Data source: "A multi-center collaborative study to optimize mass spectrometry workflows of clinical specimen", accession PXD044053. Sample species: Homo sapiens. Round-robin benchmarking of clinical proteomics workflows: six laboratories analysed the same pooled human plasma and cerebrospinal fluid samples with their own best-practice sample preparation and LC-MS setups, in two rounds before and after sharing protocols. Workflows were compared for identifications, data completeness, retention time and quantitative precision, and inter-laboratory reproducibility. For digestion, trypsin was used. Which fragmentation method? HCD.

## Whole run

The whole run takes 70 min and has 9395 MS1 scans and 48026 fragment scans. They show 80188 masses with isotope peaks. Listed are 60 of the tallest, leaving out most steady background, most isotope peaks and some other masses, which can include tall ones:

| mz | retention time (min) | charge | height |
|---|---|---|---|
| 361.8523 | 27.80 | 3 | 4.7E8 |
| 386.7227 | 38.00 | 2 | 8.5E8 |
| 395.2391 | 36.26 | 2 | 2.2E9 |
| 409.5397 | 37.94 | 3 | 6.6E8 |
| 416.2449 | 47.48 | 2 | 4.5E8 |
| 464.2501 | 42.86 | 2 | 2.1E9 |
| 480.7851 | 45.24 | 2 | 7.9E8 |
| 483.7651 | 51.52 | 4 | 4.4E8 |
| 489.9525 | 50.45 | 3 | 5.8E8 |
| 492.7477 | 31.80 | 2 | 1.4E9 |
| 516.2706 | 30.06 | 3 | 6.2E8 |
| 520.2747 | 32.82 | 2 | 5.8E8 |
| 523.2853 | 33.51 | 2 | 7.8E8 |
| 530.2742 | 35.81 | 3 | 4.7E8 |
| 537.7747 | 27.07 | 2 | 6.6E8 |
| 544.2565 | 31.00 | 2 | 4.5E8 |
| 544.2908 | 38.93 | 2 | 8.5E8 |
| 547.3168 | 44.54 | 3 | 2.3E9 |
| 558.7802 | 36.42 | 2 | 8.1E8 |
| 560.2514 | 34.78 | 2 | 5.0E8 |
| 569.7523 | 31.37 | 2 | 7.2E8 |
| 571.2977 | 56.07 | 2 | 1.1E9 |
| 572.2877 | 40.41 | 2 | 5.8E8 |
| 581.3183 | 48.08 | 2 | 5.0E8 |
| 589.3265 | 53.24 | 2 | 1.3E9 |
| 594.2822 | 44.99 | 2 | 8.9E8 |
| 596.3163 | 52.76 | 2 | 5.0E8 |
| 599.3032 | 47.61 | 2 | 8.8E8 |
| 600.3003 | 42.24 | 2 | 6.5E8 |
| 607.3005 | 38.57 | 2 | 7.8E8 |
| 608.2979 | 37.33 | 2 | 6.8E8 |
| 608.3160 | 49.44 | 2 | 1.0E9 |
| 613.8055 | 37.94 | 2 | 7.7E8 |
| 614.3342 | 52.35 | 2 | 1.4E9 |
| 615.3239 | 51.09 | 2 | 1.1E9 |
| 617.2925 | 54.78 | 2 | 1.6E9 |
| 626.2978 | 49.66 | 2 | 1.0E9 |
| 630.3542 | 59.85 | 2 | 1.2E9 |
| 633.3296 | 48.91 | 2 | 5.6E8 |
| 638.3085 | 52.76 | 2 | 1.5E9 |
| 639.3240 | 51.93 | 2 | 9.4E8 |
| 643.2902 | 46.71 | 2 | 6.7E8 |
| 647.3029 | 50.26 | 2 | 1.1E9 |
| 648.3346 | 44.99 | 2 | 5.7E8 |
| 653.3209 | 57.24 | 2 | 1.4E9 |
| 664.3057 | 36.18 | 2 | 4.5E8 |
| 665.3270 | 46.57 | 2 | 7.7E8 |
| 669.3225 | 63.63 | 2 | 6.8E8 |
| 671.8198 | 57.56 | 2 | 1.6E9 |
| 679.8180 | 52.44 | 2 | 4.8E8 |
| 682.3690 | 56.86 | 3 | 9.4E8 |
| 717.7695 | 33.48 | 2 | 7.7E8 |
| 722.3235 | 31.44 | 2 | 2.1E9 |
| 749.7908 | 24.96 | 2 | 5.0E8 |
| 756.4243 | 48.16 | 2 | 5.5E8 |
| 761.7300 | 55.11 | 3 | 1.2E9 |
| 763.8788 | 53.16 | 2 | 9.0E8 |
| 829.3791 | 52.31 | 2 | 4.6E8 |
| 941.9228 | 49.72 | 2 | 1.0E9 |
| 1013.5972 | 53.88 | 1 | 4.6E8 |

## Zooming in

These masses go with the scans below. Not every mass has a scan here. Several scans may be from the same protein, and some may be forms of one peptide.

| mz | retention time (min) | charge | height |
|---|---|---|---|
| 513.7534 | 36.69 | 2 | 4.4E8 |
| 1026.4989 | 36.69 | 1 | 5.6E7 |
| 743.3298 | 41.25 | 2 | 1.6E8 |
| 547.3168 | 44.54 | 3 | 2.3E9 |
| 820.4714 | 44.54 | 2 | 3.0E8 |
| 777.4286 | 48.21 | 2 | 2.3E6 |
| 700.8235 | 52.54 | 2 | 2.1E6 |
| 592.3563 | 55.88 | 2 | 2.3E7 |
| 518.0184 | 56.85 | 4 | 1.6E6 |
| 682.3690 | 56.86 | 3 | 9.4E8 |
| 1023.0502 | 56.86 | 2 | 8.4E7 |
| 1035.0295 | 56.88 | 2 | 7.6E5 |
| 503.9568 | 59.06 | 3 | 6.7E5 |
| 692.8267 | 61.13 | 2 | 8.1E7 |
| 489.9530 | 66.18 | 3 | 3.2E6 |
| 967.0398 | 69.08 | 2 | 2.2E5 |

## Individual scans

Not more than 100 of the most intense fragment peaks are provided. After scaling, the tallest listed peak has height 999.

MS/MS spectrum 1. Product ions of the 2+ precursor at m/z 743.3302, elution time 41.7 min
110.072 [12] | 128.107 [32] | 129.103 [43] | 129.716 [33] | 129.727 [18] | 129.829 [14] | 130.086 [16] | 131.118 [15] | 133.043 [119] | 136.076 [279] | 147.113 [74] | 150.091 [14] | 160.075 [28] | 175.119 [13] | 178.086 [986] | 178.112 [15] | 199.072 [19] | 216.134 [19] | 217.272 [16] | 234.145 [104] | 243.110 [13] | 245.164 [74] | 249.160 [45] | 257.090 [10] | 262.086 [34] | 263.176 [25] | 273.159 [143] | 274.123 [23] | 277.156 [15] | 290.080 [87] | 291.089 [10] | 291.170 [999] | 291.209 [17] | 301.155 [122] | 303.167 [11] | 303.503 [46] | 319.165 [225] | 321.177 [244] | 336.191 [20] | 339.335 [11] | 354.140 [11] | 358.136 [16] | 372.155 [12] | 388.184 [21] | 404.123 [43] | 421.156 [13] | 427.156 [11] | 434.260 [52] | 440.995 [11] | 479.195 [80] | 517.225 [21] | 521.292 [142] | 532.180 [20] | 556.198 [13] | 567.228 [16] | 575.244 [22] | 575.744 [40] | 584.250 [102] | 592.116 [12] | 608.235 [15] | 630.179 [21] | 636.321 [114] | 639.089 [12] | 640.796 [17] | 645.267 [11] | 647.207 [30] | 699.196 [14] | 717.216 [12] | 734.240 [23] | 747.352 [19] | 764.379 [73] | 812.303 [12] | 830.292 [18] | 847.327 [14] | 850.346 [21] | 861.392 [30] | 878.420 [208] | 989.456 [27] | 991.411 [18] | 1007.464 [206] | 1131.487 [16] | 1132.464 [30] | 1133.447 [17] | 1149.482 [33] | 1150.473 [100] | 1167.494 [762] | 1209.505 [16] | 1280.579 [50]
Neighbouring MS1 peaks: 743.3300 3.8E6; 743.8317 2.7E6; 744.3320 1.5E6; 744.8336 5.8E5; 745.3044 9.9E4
Labelled peaks: y1+ +K (147.11); y2+ +S (234.15); y3+ +S (321.18); y4+ +I (434.26); y5+ +S (521.29); y6+ +D (636.32); y7+ +Q (764.38); y8+ +N (878.42); y9+ +E (1007.46); y10+ +C(cam) (1167.49); y10++ (584.25); y11+ +I (1280.58); y11++ (640.80); b2+ +(ac)-YI (319.17); b3+ +C(cam) (479.20); b4+ +E (608.24); b6+ +NQ (850.35); y1-H2O+ (129.10); y1-NH3+ (130.09); y2-H2O+ (216.13); y3-H2O+ (303.17); y7-NH3+ (747.35); y8-NH3+ (861.39); y9-H2O+ (989.46); y10-H2O+ (1149.48); y10-NH3+ (1150.47); y10-H2O++ (575.24); b2-H2O+ (301.16); a1+ (178.09); a2+ (291.17); internal NQ (243.11); internal C(cam)E-CO (262.09); internal IC(cam) (274.12); internal C(cam)E (290.08); internal NQD (358.14); internal C(cam)EN (404.12); internal C(cam)ENQ (532.18); Imm-C(cam) (133.04); Imm-Y (136.08)
Suggested sequence: (ac)-YIC(cam)ENQDSISSK (moderate, 65%); alternatively something unlisted (very low, 35%)
Protein: Albumin (ALB, P02768), if the peptide is right

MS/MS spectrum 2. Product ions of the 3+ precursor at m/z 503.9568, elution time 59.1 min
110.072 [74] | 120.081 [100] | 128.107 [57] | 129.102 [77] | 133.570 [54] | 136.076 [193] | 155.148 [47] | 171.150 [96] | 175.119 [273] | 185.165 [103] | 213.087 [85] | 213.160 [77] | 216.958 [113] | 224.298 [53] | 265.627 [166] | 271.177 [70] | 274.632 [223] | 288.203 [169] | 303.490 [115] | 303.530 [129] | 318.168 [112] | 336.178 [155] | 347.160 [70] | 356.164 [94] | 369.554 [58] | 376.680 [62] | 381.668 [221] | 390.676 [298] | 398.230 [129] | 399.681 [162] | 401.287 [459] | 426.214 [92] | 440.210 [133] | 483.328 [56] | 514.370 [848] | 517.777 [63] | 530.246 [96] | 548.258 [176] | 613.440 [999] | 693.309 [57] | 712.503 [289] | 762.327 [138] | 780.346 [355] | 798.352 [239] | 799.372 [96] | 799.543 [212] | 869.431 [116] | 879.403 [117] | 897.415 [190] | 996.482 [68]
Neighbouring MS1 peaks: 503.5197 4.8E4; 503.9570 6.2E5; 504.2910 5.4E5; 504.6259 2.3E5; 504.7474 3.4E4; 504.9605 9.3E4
Labelled peaks: y1+ +R (175.12); y2+ +L (288.20); y3+ +L (401.29); y4+ +L (514.37); y5+ +V (613.44); y6+ +V (712.50); y7+ +S (799.54); b2+ +(ac)-RH (336.18); b4+ +PD (548.26); b4++ (274.63); b5++ +Y (356.16); b6+ +S (798.35); b6++ (399.68); b7+ +V (897.42); b8+ +V (996.48); y2-NH3+ (271.18); b2-H2O+ (318.17); b4-H2O+ (530.25); b4-H2O++ (265.63); b5-H2O+ (693.31); b5-H2O++ (347.16); b6-H2O+ (780.35); b6-H2O++ (390.68); b7-H2O+ (879.40); b7-H2O++ (440.21); a7+ (869.43); internal VL-CO (185.17); internal PD (213.09); internal VL (213.16); Imm-H (110.07); Imm-Y (136.08)
Suggested sequence: (ac)-RHPDYSVVLLLR (high, 90%)
Protein: Albumin (ALB, P02768)

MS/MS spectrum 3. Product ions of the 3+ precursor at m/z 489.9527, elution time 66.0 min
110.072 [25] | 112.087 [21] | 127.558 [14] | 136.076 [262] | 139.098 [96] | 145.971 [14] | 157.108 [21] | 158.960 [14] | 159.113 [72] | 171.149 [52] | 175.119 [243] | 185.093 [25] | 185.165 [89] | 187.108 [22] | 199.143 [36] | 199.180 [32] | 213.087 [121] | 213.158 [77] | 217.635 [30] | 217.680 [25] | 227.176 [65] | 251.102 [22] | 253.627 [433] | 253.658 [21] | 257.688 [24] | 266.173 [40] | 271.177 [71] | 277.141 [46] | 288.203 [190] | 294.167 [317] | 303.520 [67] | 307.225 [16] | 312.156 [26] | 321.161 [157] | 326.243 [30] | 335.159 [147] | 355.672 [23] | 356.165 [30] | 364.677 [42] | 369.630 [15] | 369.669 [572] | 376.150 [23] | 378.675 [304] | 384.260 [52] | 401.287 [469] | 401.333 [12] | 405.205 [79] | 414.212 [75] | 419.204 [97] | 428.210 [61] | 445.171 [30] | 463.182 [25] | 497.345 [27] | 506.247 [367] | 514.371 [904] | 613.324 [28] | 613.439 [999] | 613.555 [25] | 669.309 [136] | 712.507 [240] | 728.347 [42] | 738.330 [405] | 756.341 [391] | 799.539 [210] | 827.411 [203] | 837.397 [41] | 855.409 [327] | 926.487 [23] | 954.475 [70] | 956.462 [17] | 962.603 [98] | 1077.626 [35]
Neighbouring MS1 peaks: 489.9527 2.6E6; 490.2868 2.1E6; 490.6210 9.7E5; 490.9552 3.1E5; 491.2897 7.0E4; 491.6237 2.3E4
Against scan 2, this peptide measures about 42.01 Da lighter. Recurring here: scan 2's y1+, y2+, y3+, y4+, y5+, y6+ and y7+. Moved by the same mass, divided by the ion's charge: that scan's b2+ to 294.17, b4+ to 506.25, b4++ to 253.63, b5++ to 335.16, b6+ to 756.34.
Labelled peaks: y1+ +R (175.12); y2+ +L (288.20); y3+ +L (401.29); y4+ +L (514.37); y4++ (257.69); y5+ +V (613.44); y5++ (307.23); y6+ +V (712.51); y7+ +S (799.54); y8+ +Y (962.60); y9+ +D (1077.63); b2+ +RH (294.17); b4+ +PD (506.25); b4++ (253.63); b5+ +Y (669.31); b5++ (335.16); b6+ +S (756.34); b6++ (378.68); b7+ +V (855.41); b7++ (428.21); b8+ +V (954.48); y1-H2O+ (157.11); y2-NH3+ (271.18); y3-NH3+ (384.26); y4-NH3+ (497.35); b2-NH3+ (277.14); b3-H2O++ (187.11); b6-H2O+ (738.33); b6-H2O++ (369.67); b7-H2O+ (837.40); b7-H2O++ (419.20); a2+ (266.17); a6+ (728.35); a7+ (827.41); a8+ (926.49); internal VV-CO (171.15); internal PD-CO (185.09); internal VL-CO (185.17); internal VV (199.14); internal LL-CO (199.18); internal PD (213.09); internal VL (213.16); internal LL (227.18); internal YS (251.10); internal VLL (326.24); internal PDY (376.15); internal PDYS (463.18); Imm-H (110.07); Imm-R-NH3 (112.09); Imm-Y (136.08)
Suggested sequence: RHPDYSVVLLLR (very high, 99%)
Protein: Albumin (ALB, P02768)

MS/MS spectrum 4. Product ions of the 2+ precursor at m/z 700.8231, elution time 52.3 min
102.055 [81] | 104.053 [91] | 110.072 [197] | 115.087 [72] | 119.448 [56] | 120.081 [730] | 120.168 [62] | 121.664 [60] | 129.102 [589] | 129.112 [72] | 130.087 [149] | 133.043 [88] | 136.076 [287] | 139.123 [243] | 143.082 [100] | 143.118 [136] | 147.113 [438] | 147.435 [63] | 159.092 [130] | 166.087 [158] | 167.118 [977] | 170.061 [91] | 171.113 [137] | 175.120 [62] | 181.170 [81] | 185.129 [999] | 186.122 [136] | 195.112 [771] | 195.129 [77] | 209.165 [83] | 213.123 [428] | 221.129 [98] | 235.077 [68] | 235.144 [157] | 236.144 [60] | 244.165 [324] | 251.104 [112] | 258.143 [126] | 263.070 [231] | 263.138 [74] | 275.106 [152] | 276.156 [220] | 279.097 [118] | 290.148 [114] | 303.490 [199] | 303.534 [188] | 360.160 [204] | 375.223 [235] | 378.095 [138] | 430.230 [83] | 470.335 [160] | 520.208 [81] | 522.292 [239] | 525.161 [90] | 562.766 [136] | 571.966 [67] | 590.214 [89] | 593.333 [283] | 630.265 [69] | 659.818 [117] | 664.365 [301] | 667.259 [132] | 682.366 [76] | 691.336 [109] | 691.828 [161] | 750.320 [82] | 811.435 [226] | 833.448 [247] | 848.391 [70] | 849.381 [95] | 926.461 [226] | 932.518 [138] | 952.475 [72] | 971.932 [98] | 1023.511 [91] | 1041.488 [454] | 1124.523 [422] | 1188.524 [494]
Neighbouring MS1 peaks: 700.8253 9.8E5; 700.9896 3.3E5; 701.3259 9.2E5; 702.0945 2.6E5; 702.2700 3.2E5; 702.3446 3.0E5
Labelled peaks: y1+ +K (147.11); y2+ +E (276.16); y3+ +V (375.22); y4+ +F (522.29); y5+ +A (593.33); y6+ +A (664.37); y7+ +F (811.44); y8+ +D (926.46); y9+ +D (1041.49); y10+ +M(ox) (1188.52); b2+ +(ac)-AV (213.12); b3+ +M(ox) (360.16); b5+ +DD (590.21); y1-H2O+ (129.10); y1-NH3+ (130.09); y2-H2O+ (258.14); y10-CH4SO+ (1124.52); b2-H2O+ (195.11); a2+ (185.13); internal AA-CO (115.09); internal AA (143.08); internal M(ox)D (263.07); internal FAA (290.15); internal M(ox)DD (378.10); Imm-E (102.06); Imm-M (104.05); Imm-F (120.08)
Suggested sequence: (ac)-AVM(ox)DDFAAFVEK (high, 85%); alternatively something unlisted (very low, 15%)
Protein: Albumin (ALB, P02768)

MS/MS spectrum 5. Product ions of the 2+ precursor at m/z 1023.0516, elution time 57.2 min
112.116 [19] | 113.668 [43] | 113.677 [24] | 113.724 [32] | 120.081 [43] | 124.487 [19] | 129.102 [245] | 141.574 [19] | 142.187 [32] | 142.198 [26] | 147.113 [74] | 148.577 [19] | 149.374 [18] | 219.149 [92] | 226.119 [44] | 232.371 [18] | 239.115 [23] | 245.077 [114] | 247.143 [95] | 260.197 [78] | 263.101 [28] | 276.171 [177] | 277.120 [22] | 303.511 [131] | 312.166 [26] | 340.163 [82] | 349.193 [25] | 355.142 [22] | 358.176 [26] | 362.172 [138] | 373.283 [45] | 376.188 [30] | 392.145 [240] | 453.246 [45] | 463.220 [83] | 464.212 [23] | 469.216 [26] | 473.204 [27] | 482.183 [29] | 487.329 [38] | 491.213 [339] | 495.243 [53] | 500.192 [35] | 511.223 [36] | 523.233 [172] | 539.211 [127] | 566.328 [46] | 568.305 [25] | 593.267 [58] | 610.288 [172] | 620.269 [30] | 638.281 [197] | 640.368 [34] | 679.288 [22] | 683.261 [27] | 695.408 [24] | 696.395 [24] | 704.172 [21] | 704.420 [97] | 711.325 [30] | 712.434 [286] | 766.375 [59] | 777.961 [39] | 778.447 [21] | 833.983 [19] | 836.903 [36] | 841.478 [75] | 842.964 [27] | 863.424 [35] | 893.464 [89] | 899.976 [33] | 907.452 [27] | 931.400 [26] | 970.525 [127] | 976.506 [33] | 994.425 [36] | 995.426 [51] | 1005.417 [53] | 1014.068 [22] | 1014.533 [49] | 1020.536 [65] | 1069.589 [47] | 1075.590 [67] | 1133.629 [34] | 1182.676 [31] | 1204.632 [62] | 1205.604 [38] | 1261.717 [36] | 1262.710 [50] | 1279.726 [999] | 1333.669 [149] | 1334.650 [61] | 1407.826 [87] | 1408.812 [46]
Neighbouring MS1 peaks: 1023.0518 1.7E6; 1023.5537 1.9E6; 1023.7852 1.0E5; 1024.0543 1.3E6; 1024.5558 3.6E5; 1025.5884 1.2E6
Labelled peaks: y1+ +K (147.11); y2+ +I (260.20); y3+ +L (373.28); y4+ +N (487.33); y6+ +PQ (712.43); y7+ +E (841.48); y8+ +E (970.53); y9+ +V (1069.59); y10+ +L (1182.68); y11+ +P (1279.73); y11++ (640.37); y12+ +K (1407.83); y12++ (704.42); y13++ +F (777.96); y15++ +DE (899.98); b2+ +VF (247.14); b3+ +D (362.17); b4+ +E (491.21); b5+ +F (638.28); b6+ +K (766.38); b7+ +P (863.42); b8+ +L (976.51); b9+ +V (1075.59); b10+ +E (1204.63); b11+ +E (1333.67); b14++ +PQN (836.90); b15++ +L (893.46); y1-H2O+ (129.10); y6-NH3+ (695.41); y11-H2O+ (1261.72); y11-NH3+ (1262.71); b4-H2O+ (473.20); b5-H2O+ (620.27); a2+ (219.15); a4+ (463.22); a5+ (610.29); parent-NH3++ (1014.53); internal PQ (226.12); internal DE (245.08); internal FD (263.10); internal FK (276.17); internal EF (277.12); internal PQN (340.16); internal FDE (392.15); internal PQNL (453.25); internal FDEF (539.21); internal PQNLI (566.33); Imm-F (120.08)
Suggested sequence: VFDEFKPLVEEPQNLIK (very high, 99%)
Protein: Albumin (ALB, P02768)

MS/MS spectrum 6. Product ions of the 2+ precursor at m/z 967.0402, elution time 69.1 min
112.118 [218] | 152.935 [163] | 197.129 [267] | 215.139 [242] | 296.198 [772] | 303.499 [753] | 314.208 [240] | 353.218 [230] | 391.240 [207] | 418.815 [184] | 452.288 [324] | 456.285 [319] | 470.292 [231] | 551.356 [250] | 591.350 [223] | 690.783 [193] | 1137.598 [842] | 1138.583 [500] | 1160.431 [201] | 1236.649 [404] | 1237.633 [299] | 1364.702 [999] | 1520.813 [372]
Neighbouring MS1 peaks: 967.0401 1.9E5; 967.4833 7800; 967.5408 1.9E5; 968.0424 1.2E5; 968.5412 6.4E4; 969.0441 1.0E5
Labelled peaks: y3+ +LMK (391.24); y5+ +SI (591.35); y11+ (1137.60); y12+ +V (1236.65); y14+ +GA (1364.70); y16+ +GV (1520.81); b2+ +IT (215.14); b3+ +V (314.21); b5+ +VG (470.29); b2-H2O+ (197.13); b3-H2O+ (296.20); b5-H2O+ (452.29); b6-H2O+ (551.36)
Suggested sequence: ITVVGVGAVGMACAISILMK (high, 90%)
Protein: L-lactate dehydrogenase A chain (LDHA, P00338)

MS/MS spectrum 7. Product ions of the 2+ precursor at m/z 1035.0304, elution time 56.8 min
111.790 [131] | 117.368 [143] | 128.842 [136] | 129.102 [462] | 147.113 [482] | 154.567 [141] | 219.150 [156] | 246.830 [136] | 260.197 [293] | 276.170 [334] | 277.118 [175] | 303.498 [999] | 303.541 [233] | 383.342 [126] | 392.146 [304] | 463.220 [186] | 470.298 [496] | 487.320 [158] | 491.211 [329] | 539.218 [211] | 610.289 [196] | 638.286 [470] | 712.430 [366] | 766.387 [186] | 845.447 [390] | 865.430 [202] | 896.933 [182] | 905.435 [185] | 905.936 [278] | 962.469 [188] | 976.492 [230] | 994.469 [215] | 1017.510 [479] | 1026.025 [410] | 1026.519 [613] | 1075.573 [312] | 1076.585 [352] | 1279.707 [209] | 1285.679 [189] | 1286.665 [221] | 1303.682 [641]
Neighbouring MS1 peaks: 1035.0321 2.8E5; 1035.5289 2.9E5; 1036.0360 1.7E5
Compared with scan 5, the neutral mass is about 23.96 Da heavier. Recurring here: that scan's b4+, b5+, b6+, b9+, y1+, y2+, y4+ and y6+. Moved by the same mass, divided by the ion's charge: scan 5's b15++ to 905.44, y7+ to 865.43, y8+ to 994.47, y11+ to 1303.68.
Labelled peaks: y1+ +K (147.11); y2+ +I (260.20); y4+ +NL (487.32); y6+ +PQ (712.43); y7+ +E(al) (865.43); y8+ +E (994.47); y11+ +PLV (1303.68); b4+ (491.21); b5+ +F (638.29); b6+ +K (766.39); b9+ +PLV (1075.57); b15++ (905.44); y1-H2O+ (129.10); y4-NH3+ (470.30); y11-H2O+ (1285.68); y11-NH3+ (1286.67); y14-H2O++ (845.45); y16-H2O++ (976.49); b15-NH3++ (896.93); a2+ (219.15); a4+ (463.22); a5+ (610.29); parent-H2O++ (1026.03); parent-NH3++ (1026.52); internal FK (276.17); internal EF (277.12); internal FDE (392.15); b15++ isotope (905.94); b9+ isotope (1076.59)
Suggested sequence: VFDEFKPLVEEPQNLIK plus an aluminium ion in place of three protons (+23.958 Da), site not determined (high, 90%)
Protein: Albumin (ALB, P02768)

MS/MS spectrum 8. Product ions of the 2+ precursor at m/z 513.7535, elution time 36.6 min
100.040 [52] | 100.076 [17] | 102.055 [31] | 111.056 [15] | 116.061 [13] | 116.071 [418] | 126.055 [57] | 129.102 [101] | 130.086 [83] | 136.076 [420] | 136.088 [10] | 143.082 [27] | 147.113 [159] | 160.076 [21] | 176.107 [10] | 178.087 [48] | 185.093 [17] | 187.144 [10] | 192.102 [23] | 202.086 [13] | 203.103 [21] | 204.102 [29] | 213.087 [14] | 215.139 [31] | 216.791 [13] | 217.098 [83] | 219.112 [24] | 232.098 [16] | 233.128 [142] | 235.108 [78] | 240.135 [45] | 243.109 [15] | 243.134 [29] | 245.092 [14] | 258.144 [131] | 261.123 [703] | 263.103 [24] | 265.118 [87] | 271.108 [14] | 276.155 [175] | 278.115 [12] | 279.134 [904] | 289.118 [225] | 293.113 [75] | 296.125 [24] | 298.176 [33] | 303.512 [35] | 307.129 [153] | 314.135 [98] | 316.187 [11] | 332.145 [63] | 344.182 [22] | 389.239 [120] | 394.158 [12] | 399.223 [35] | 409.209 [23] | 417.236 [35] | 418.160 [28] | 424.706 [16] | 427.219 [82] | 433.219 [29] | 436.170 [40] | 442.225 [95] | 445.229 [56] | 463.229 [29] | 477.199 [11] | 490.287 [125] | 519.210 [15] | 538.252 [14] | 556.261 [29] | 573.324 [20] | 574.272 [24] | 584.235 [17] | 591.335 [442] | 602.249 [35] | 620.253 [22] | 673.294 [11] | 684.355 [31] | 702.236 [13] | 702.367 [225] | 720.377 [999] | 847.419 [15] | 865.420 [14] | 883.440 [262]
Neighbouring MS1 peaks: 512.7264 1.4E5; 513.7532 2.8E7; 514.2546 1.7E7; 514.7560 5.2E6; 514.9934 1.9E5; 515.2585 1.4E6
Labelled peaks: y1+ +K (147.11); y2+ +E (276.16); y3+ +L (389.24); y4+ +T (490.29); y5+ +T (591.34); y6+ +E (720.38); y7+ +Y (883.44); y7++ (442.23); b2+ +(ac)-TY (307.13); b3+ +E (436.17); y1-H2O+ (129.10); y1-NH3+ (130.09); y2-H2O+ (258.14); y5-H2O+ (573.32); y6-H2O+ (702.37); y7-H2O++ (433.22); b2-H2O+ (289.12); b3-H2O+ (418.16); b4-H2O+ (519.21); b5-H2O+ (620.25); a1+ (116.07); a2+ (279.13); internal TT-H2O (185.09); internal TL-CO (187.14); internal TT (203.10); internal TL (215.14); internal LE (243.13); internal YE-CO (265.12); internal YE (293.11); internal TTL-H2O (298.18); internal ETT-H2O (314.14); internal TTL (316.19); internal ETT (332.15); internal TLE (344.18); internal YET (394.16); internal ETTL (445.23); Imm-E (102.06); Imm-Y (136.08)
Suggested sequence: (ac)-TYETTLEK (high, 85%); alternatively something unlisted (very low, 15%)
Protein: Albumin (ALB, P02768)

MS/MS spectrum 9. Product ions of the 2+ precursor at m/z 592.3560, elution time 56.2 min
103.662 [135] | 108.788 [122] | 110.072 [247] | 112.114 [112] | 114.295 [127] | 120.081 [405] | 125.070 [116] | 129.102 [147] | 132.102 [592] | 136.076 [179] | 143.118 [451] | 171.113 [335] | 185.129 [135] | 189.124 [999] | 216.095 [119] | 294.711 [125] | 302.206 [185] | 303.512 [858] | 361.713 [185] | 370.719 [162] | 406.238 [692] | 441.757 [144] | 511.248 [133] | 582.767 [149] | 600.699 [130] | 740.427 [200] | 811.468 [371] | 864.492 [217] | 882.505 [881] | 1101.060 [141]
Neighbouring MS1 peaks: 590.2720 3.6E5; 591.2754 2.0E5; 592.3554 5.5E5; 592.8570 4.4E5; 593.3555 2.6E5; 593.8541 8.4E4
Labelled peaks: y1+ +L (132.10); y2+ +G (189.12); y3+ +L (302.21); b1+ +(ac)-K (171.11); b7+ (740.43); b7++ (370.72); b8+ +A (811.47); b8++ (406.24); b9+ +A (882.51); b9++ (441.76); b7-H2O++ (361.71); b9-H2O+ (864.49); a1+ (143.12); internal AL (185.13)
Suggested sequence: (ac)-KLVAASQAALGL (low, 40%); alternatively something unlisted (low, 60%)
Protein: Albumin (ALB, P02768), if the peptide is right

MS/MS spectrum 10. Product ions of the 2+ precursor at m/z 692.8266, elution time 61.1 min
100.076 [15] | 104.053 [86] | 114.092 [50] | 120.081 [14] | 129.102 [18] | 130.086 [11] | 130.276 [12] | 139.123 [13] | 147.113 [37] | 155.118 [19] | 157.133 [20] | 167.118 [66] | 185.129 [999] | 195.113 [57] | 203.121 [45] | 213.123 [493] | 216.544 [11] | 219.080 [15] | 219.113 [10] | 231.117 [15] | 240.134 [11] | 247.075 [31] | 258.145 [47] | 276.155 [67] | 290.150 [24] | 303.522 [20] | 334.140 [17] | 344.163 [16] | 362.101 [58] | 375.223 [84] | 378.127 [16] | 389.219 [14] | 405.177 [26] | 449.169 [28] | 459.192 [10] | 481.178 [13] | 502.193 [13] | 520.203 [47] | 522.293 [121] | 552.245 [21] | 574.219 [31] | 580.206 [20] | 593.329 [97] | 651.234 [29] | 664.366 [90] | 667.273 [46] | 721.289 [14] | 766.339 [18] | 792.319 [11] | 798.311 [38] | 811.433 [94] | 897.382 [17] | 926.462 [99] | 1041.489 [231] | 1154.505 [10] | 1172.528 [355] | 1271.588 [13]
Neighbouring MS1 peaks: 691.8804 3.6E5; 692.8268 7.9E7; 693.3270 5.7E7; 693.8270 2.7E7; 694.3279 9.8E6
Relative to scan 4, the neutral mass is about 15.99 Da lighter. Recurring here: scan 4's y2+, y3+, y4+, y5+, y6+, y7+, y8+ and y9+. Moved by the same mass: scan 4's b3+ to 344.16, b5+ to 574.22, y10+ to 1172.53.
Labelled peaks: y1+ +K (147.11); y2+ +E (276.16); y3+ +V (375.22); y4+ +F (522.29); y5+ +A (593.33); y6+ +A (664.37); y7+ +F (811.43); y8+ +D (926.46); y9+ +D (1041.49); y10+ +M (1172.53); y11+ +V (1271.59); b2+ +(ac)-AV (213.12); b3+ +M (344.16); b4+ +D (459.19); b5+ +D (574.22); b6+ +F (721.29); b7+ +A (792.32); y1-H2O+ (129.10); y1-NH3+ (130.09); y2-H2O+ (258.15); b2-H2O+ (195.11); a2+ (185.13); internal VM-CO (203.12); internal MD-CO (219.08); internal FA (219.11); internal VM (231.12); internal MD (247.08); internal FAA (290.15); internal DFA (334.14); internal MDD (362.10); internal DDF (378.13); internal AAFV (389.22); internal DFAA (405.18); internal DDFA (449.17); Imm-M (104.05); Imm-F (120.08)
Suggested sequence: (ac)-AVMDDFAAFVEK (moderate, 75%); alternatively something unlisted (very low, 25%)
Protein: Albumin (ALB, P02768), if the peptide is right

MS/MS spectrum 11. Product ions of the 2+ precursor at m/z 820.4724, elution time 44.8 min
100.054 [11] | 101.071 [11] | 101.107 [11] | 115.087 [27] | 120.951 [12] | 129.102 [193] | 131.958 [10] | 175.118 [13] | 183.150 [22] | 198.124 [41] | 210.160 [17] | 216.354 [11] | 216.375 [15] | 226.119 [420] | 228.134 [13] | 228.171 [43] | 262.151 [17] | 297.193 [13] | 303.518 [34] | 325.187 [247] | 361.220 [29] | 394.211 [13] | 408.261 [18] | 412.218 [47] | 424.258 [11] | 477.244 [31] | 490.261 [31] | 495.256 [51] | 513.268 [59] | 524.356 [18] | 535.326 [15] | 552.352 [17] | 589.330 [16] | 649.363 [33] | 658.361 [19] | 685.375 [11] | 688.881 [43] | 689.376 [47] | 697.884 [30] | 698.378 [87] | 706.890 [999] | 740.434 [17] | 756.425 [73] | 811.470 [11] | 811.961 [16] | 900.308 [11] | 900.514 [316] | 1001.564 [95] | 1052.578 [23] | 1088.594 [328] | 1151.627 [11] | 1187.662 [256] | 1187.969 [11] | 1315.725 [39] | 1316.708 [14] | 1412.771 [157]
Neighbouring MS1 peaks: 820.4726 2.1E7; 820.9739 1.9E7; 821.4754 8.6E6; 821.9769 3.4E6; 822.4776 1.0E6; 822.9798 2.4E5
Labelled peaks: y1+ +R (175.12); y2+ +S (262.15); y3+ +V (361.22); y4+ +E (490.26); y5+ +V (589.33); y8+ +PTL (900.51); y9+ +T (1001.56); y10+ +S (1088.59); y11+ +V (1187.66); y12+ +Q (1315.73); y12++ (658.36); y13+ +P (1412.77); y13++ (706.89); y14++ +V (756.43); b2+ +KV (228.17); b5+ +PQV (552.35); b7+ +ST (740.43); y12-H2O++ (649.36); y13-H2O++ (697.88); y13-NH3++ (698.38); b2-H2O+ (210.16); b5-NH3+ (535.33); a1+ (101.11); a5+ (524.36); parent-H2O++ (811.47); parent-NH3++ (811.96); internal PQ-CO (198.12); internal PQ (226.12); internal QV (228.13); internal VPQ (325.19); internal PQVS (412.22); internal VPQV (424.26); internal PQVST (513.27); Imm-Q (101.07)
Suggested sequence: KVPQVSTPTLVEVSR (very high, 99%)
Protein: Albumin (ALB, P02768)

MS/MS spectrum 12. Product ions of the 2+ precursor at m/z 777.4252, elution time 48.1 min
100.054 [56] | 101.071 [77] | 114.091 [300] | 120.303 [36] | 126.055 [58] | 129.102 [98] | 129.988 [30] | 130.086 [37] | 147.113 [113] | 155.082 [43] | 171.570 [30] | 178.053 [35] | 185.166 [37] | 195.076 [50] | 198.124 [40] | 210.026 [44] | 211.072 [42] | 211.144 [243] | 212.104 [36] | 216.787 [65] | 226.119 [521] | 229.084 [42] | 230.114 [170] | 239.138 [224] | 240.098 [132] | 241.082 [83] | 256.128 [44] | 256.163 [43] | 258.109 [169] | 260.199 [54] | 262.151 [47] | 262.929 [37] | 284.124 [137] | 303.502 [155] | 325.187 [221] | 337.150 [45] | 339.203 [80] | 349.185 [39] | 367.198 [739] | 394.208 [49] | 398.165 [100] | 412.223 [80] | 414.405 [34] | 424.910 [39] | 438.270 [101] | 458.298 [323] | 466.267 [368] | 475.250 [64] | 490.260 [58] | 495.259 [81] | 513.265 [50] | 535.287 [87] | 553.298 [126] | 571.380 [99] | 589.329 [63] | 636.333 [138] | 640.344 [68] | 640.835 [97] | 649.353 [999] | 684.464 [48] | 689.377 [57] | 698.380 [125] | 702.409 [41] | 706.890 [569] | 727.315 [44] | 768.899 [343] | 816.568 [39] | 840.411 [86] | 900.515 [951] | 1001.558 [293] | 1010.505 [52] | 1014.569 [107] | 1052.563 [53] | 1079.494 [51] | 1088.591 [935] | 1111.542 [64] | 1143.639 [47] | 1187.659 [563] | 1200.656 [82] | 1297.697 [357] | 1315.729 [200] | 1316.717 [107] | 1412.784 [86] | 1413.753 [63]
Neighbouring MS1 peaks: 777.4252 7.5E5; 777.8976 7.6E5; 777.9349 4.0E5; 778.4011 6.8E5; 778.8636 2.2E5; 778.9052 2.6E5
Against scan 11, the neutral mass is about 86.09 Da lighter. Recurring here: that scan's y5+, y8+, y9+, y10+, y11+, y12+, y13+ and y13++. Moved by the same mass: scan 11's b5+ to 466.27 (b4+ here).
Labelled peaks: y2+ +SR (262.15); y4+ +EV (490.26); y5+ +V (589.33); y6+ +L (702.41); y8+ +PT (900.52); y9+ +T (1001.56); y10+ +S (1088.59); y11+ +V (1187.66); y12+ +Q (1315.73); y13+ +P (1412.78); y13++ (706.89); b2+ +(ac)-VP (239.14); b3+ +Q (367.20); b4+ +V (466.27); b5+ +S (553.30); y12-H2O+ (1297.70); y12-H2O++ (649.35); y13-NH3++ (698.38); b3-H2O+ (349.19); b5-H2O+ (535.29); b6-H2O+ (636.33); a1+ (114.09); a2+ (211.14); a3+ (339.20); a4+ (438.27); internal PQ-CO (198.12); internal PQ (226.12); internal PQV (325.19); internal PQVST (513.27); Imm-Q (101.07)
Suggested sequence: (ac)-VPQVSTPTLVEVSR (high, 90%)
Protein: Albumin (ALB, P02768)

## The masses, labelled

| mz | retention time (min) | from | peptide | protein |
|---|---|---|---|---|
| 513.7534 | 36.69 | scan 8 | (ac)-TYETTLEK | ALB |
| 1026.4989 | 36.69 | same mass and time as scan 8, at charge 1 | (ac)-TYETTLEK | ALB |
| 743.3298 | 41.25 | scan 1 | (ac)-YIC(cam)ENQDSISSK (uncertain) | ALB, if the peptide is right |
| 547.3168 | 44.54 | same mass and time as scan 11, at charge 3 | KVPQVSTPTLVEVSR | ALB |
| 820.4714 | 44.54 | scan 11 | KVPQVSTPTLVEVSR | ALB |
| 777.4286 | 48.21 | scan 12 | (ac)-VPQVSTPTLVEVSR | ALB |
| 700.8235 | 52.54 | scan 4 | (ac)-AVM(ox)DDFAAFVEK | ALB |
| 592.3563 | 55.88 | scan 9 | (ac)-KLVAASQAALGL (only a guess) | ALB, if the peptide is right |
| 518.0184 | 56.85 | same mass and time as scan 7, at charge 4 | VFDEFKPLVEEPQNLIK and an aluminium ion in place of three protons (+23.958 Da), position not fixed by the fragments | ALB |
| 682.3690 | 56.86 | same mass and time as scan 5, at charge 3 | VFDEFKPLVEEPQNLIK | ALB |
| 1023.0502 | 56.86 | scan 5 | VFDEFKPLVEEPQNLIK | ALB |
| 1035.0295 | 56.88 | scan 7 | VFDEFKPLVEEPQNLIK, carrying an aluminium ion in place of three protons (+23.958 Da) at an undetermined site | ALB |
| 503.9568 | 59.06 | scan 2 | (ac)-RHPDYSVVLLLR | ALB |
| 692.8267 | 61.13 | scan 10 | (ac)-AVMDDFAAFVEK (uncertain) | ALB, if the peptide is right |
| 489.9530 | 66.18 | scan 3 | RHPDYSVVLLLR | ALB |
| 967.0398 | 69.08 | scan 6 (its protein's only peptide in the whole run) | ITVVGVGAVGMACAISILMK | LDHA (rests on one peptide) |

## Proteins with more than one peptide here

- Scans 2, 3, 4, 5, 7, 8, 11 and 12: 6 peptides of Albumin (ALB, P02768). These scans cover residues 361-372, 376-383, 397-413, 438-452 and 570-581 of its 609 residues. Scans 1, 9 and 10 may belong here too.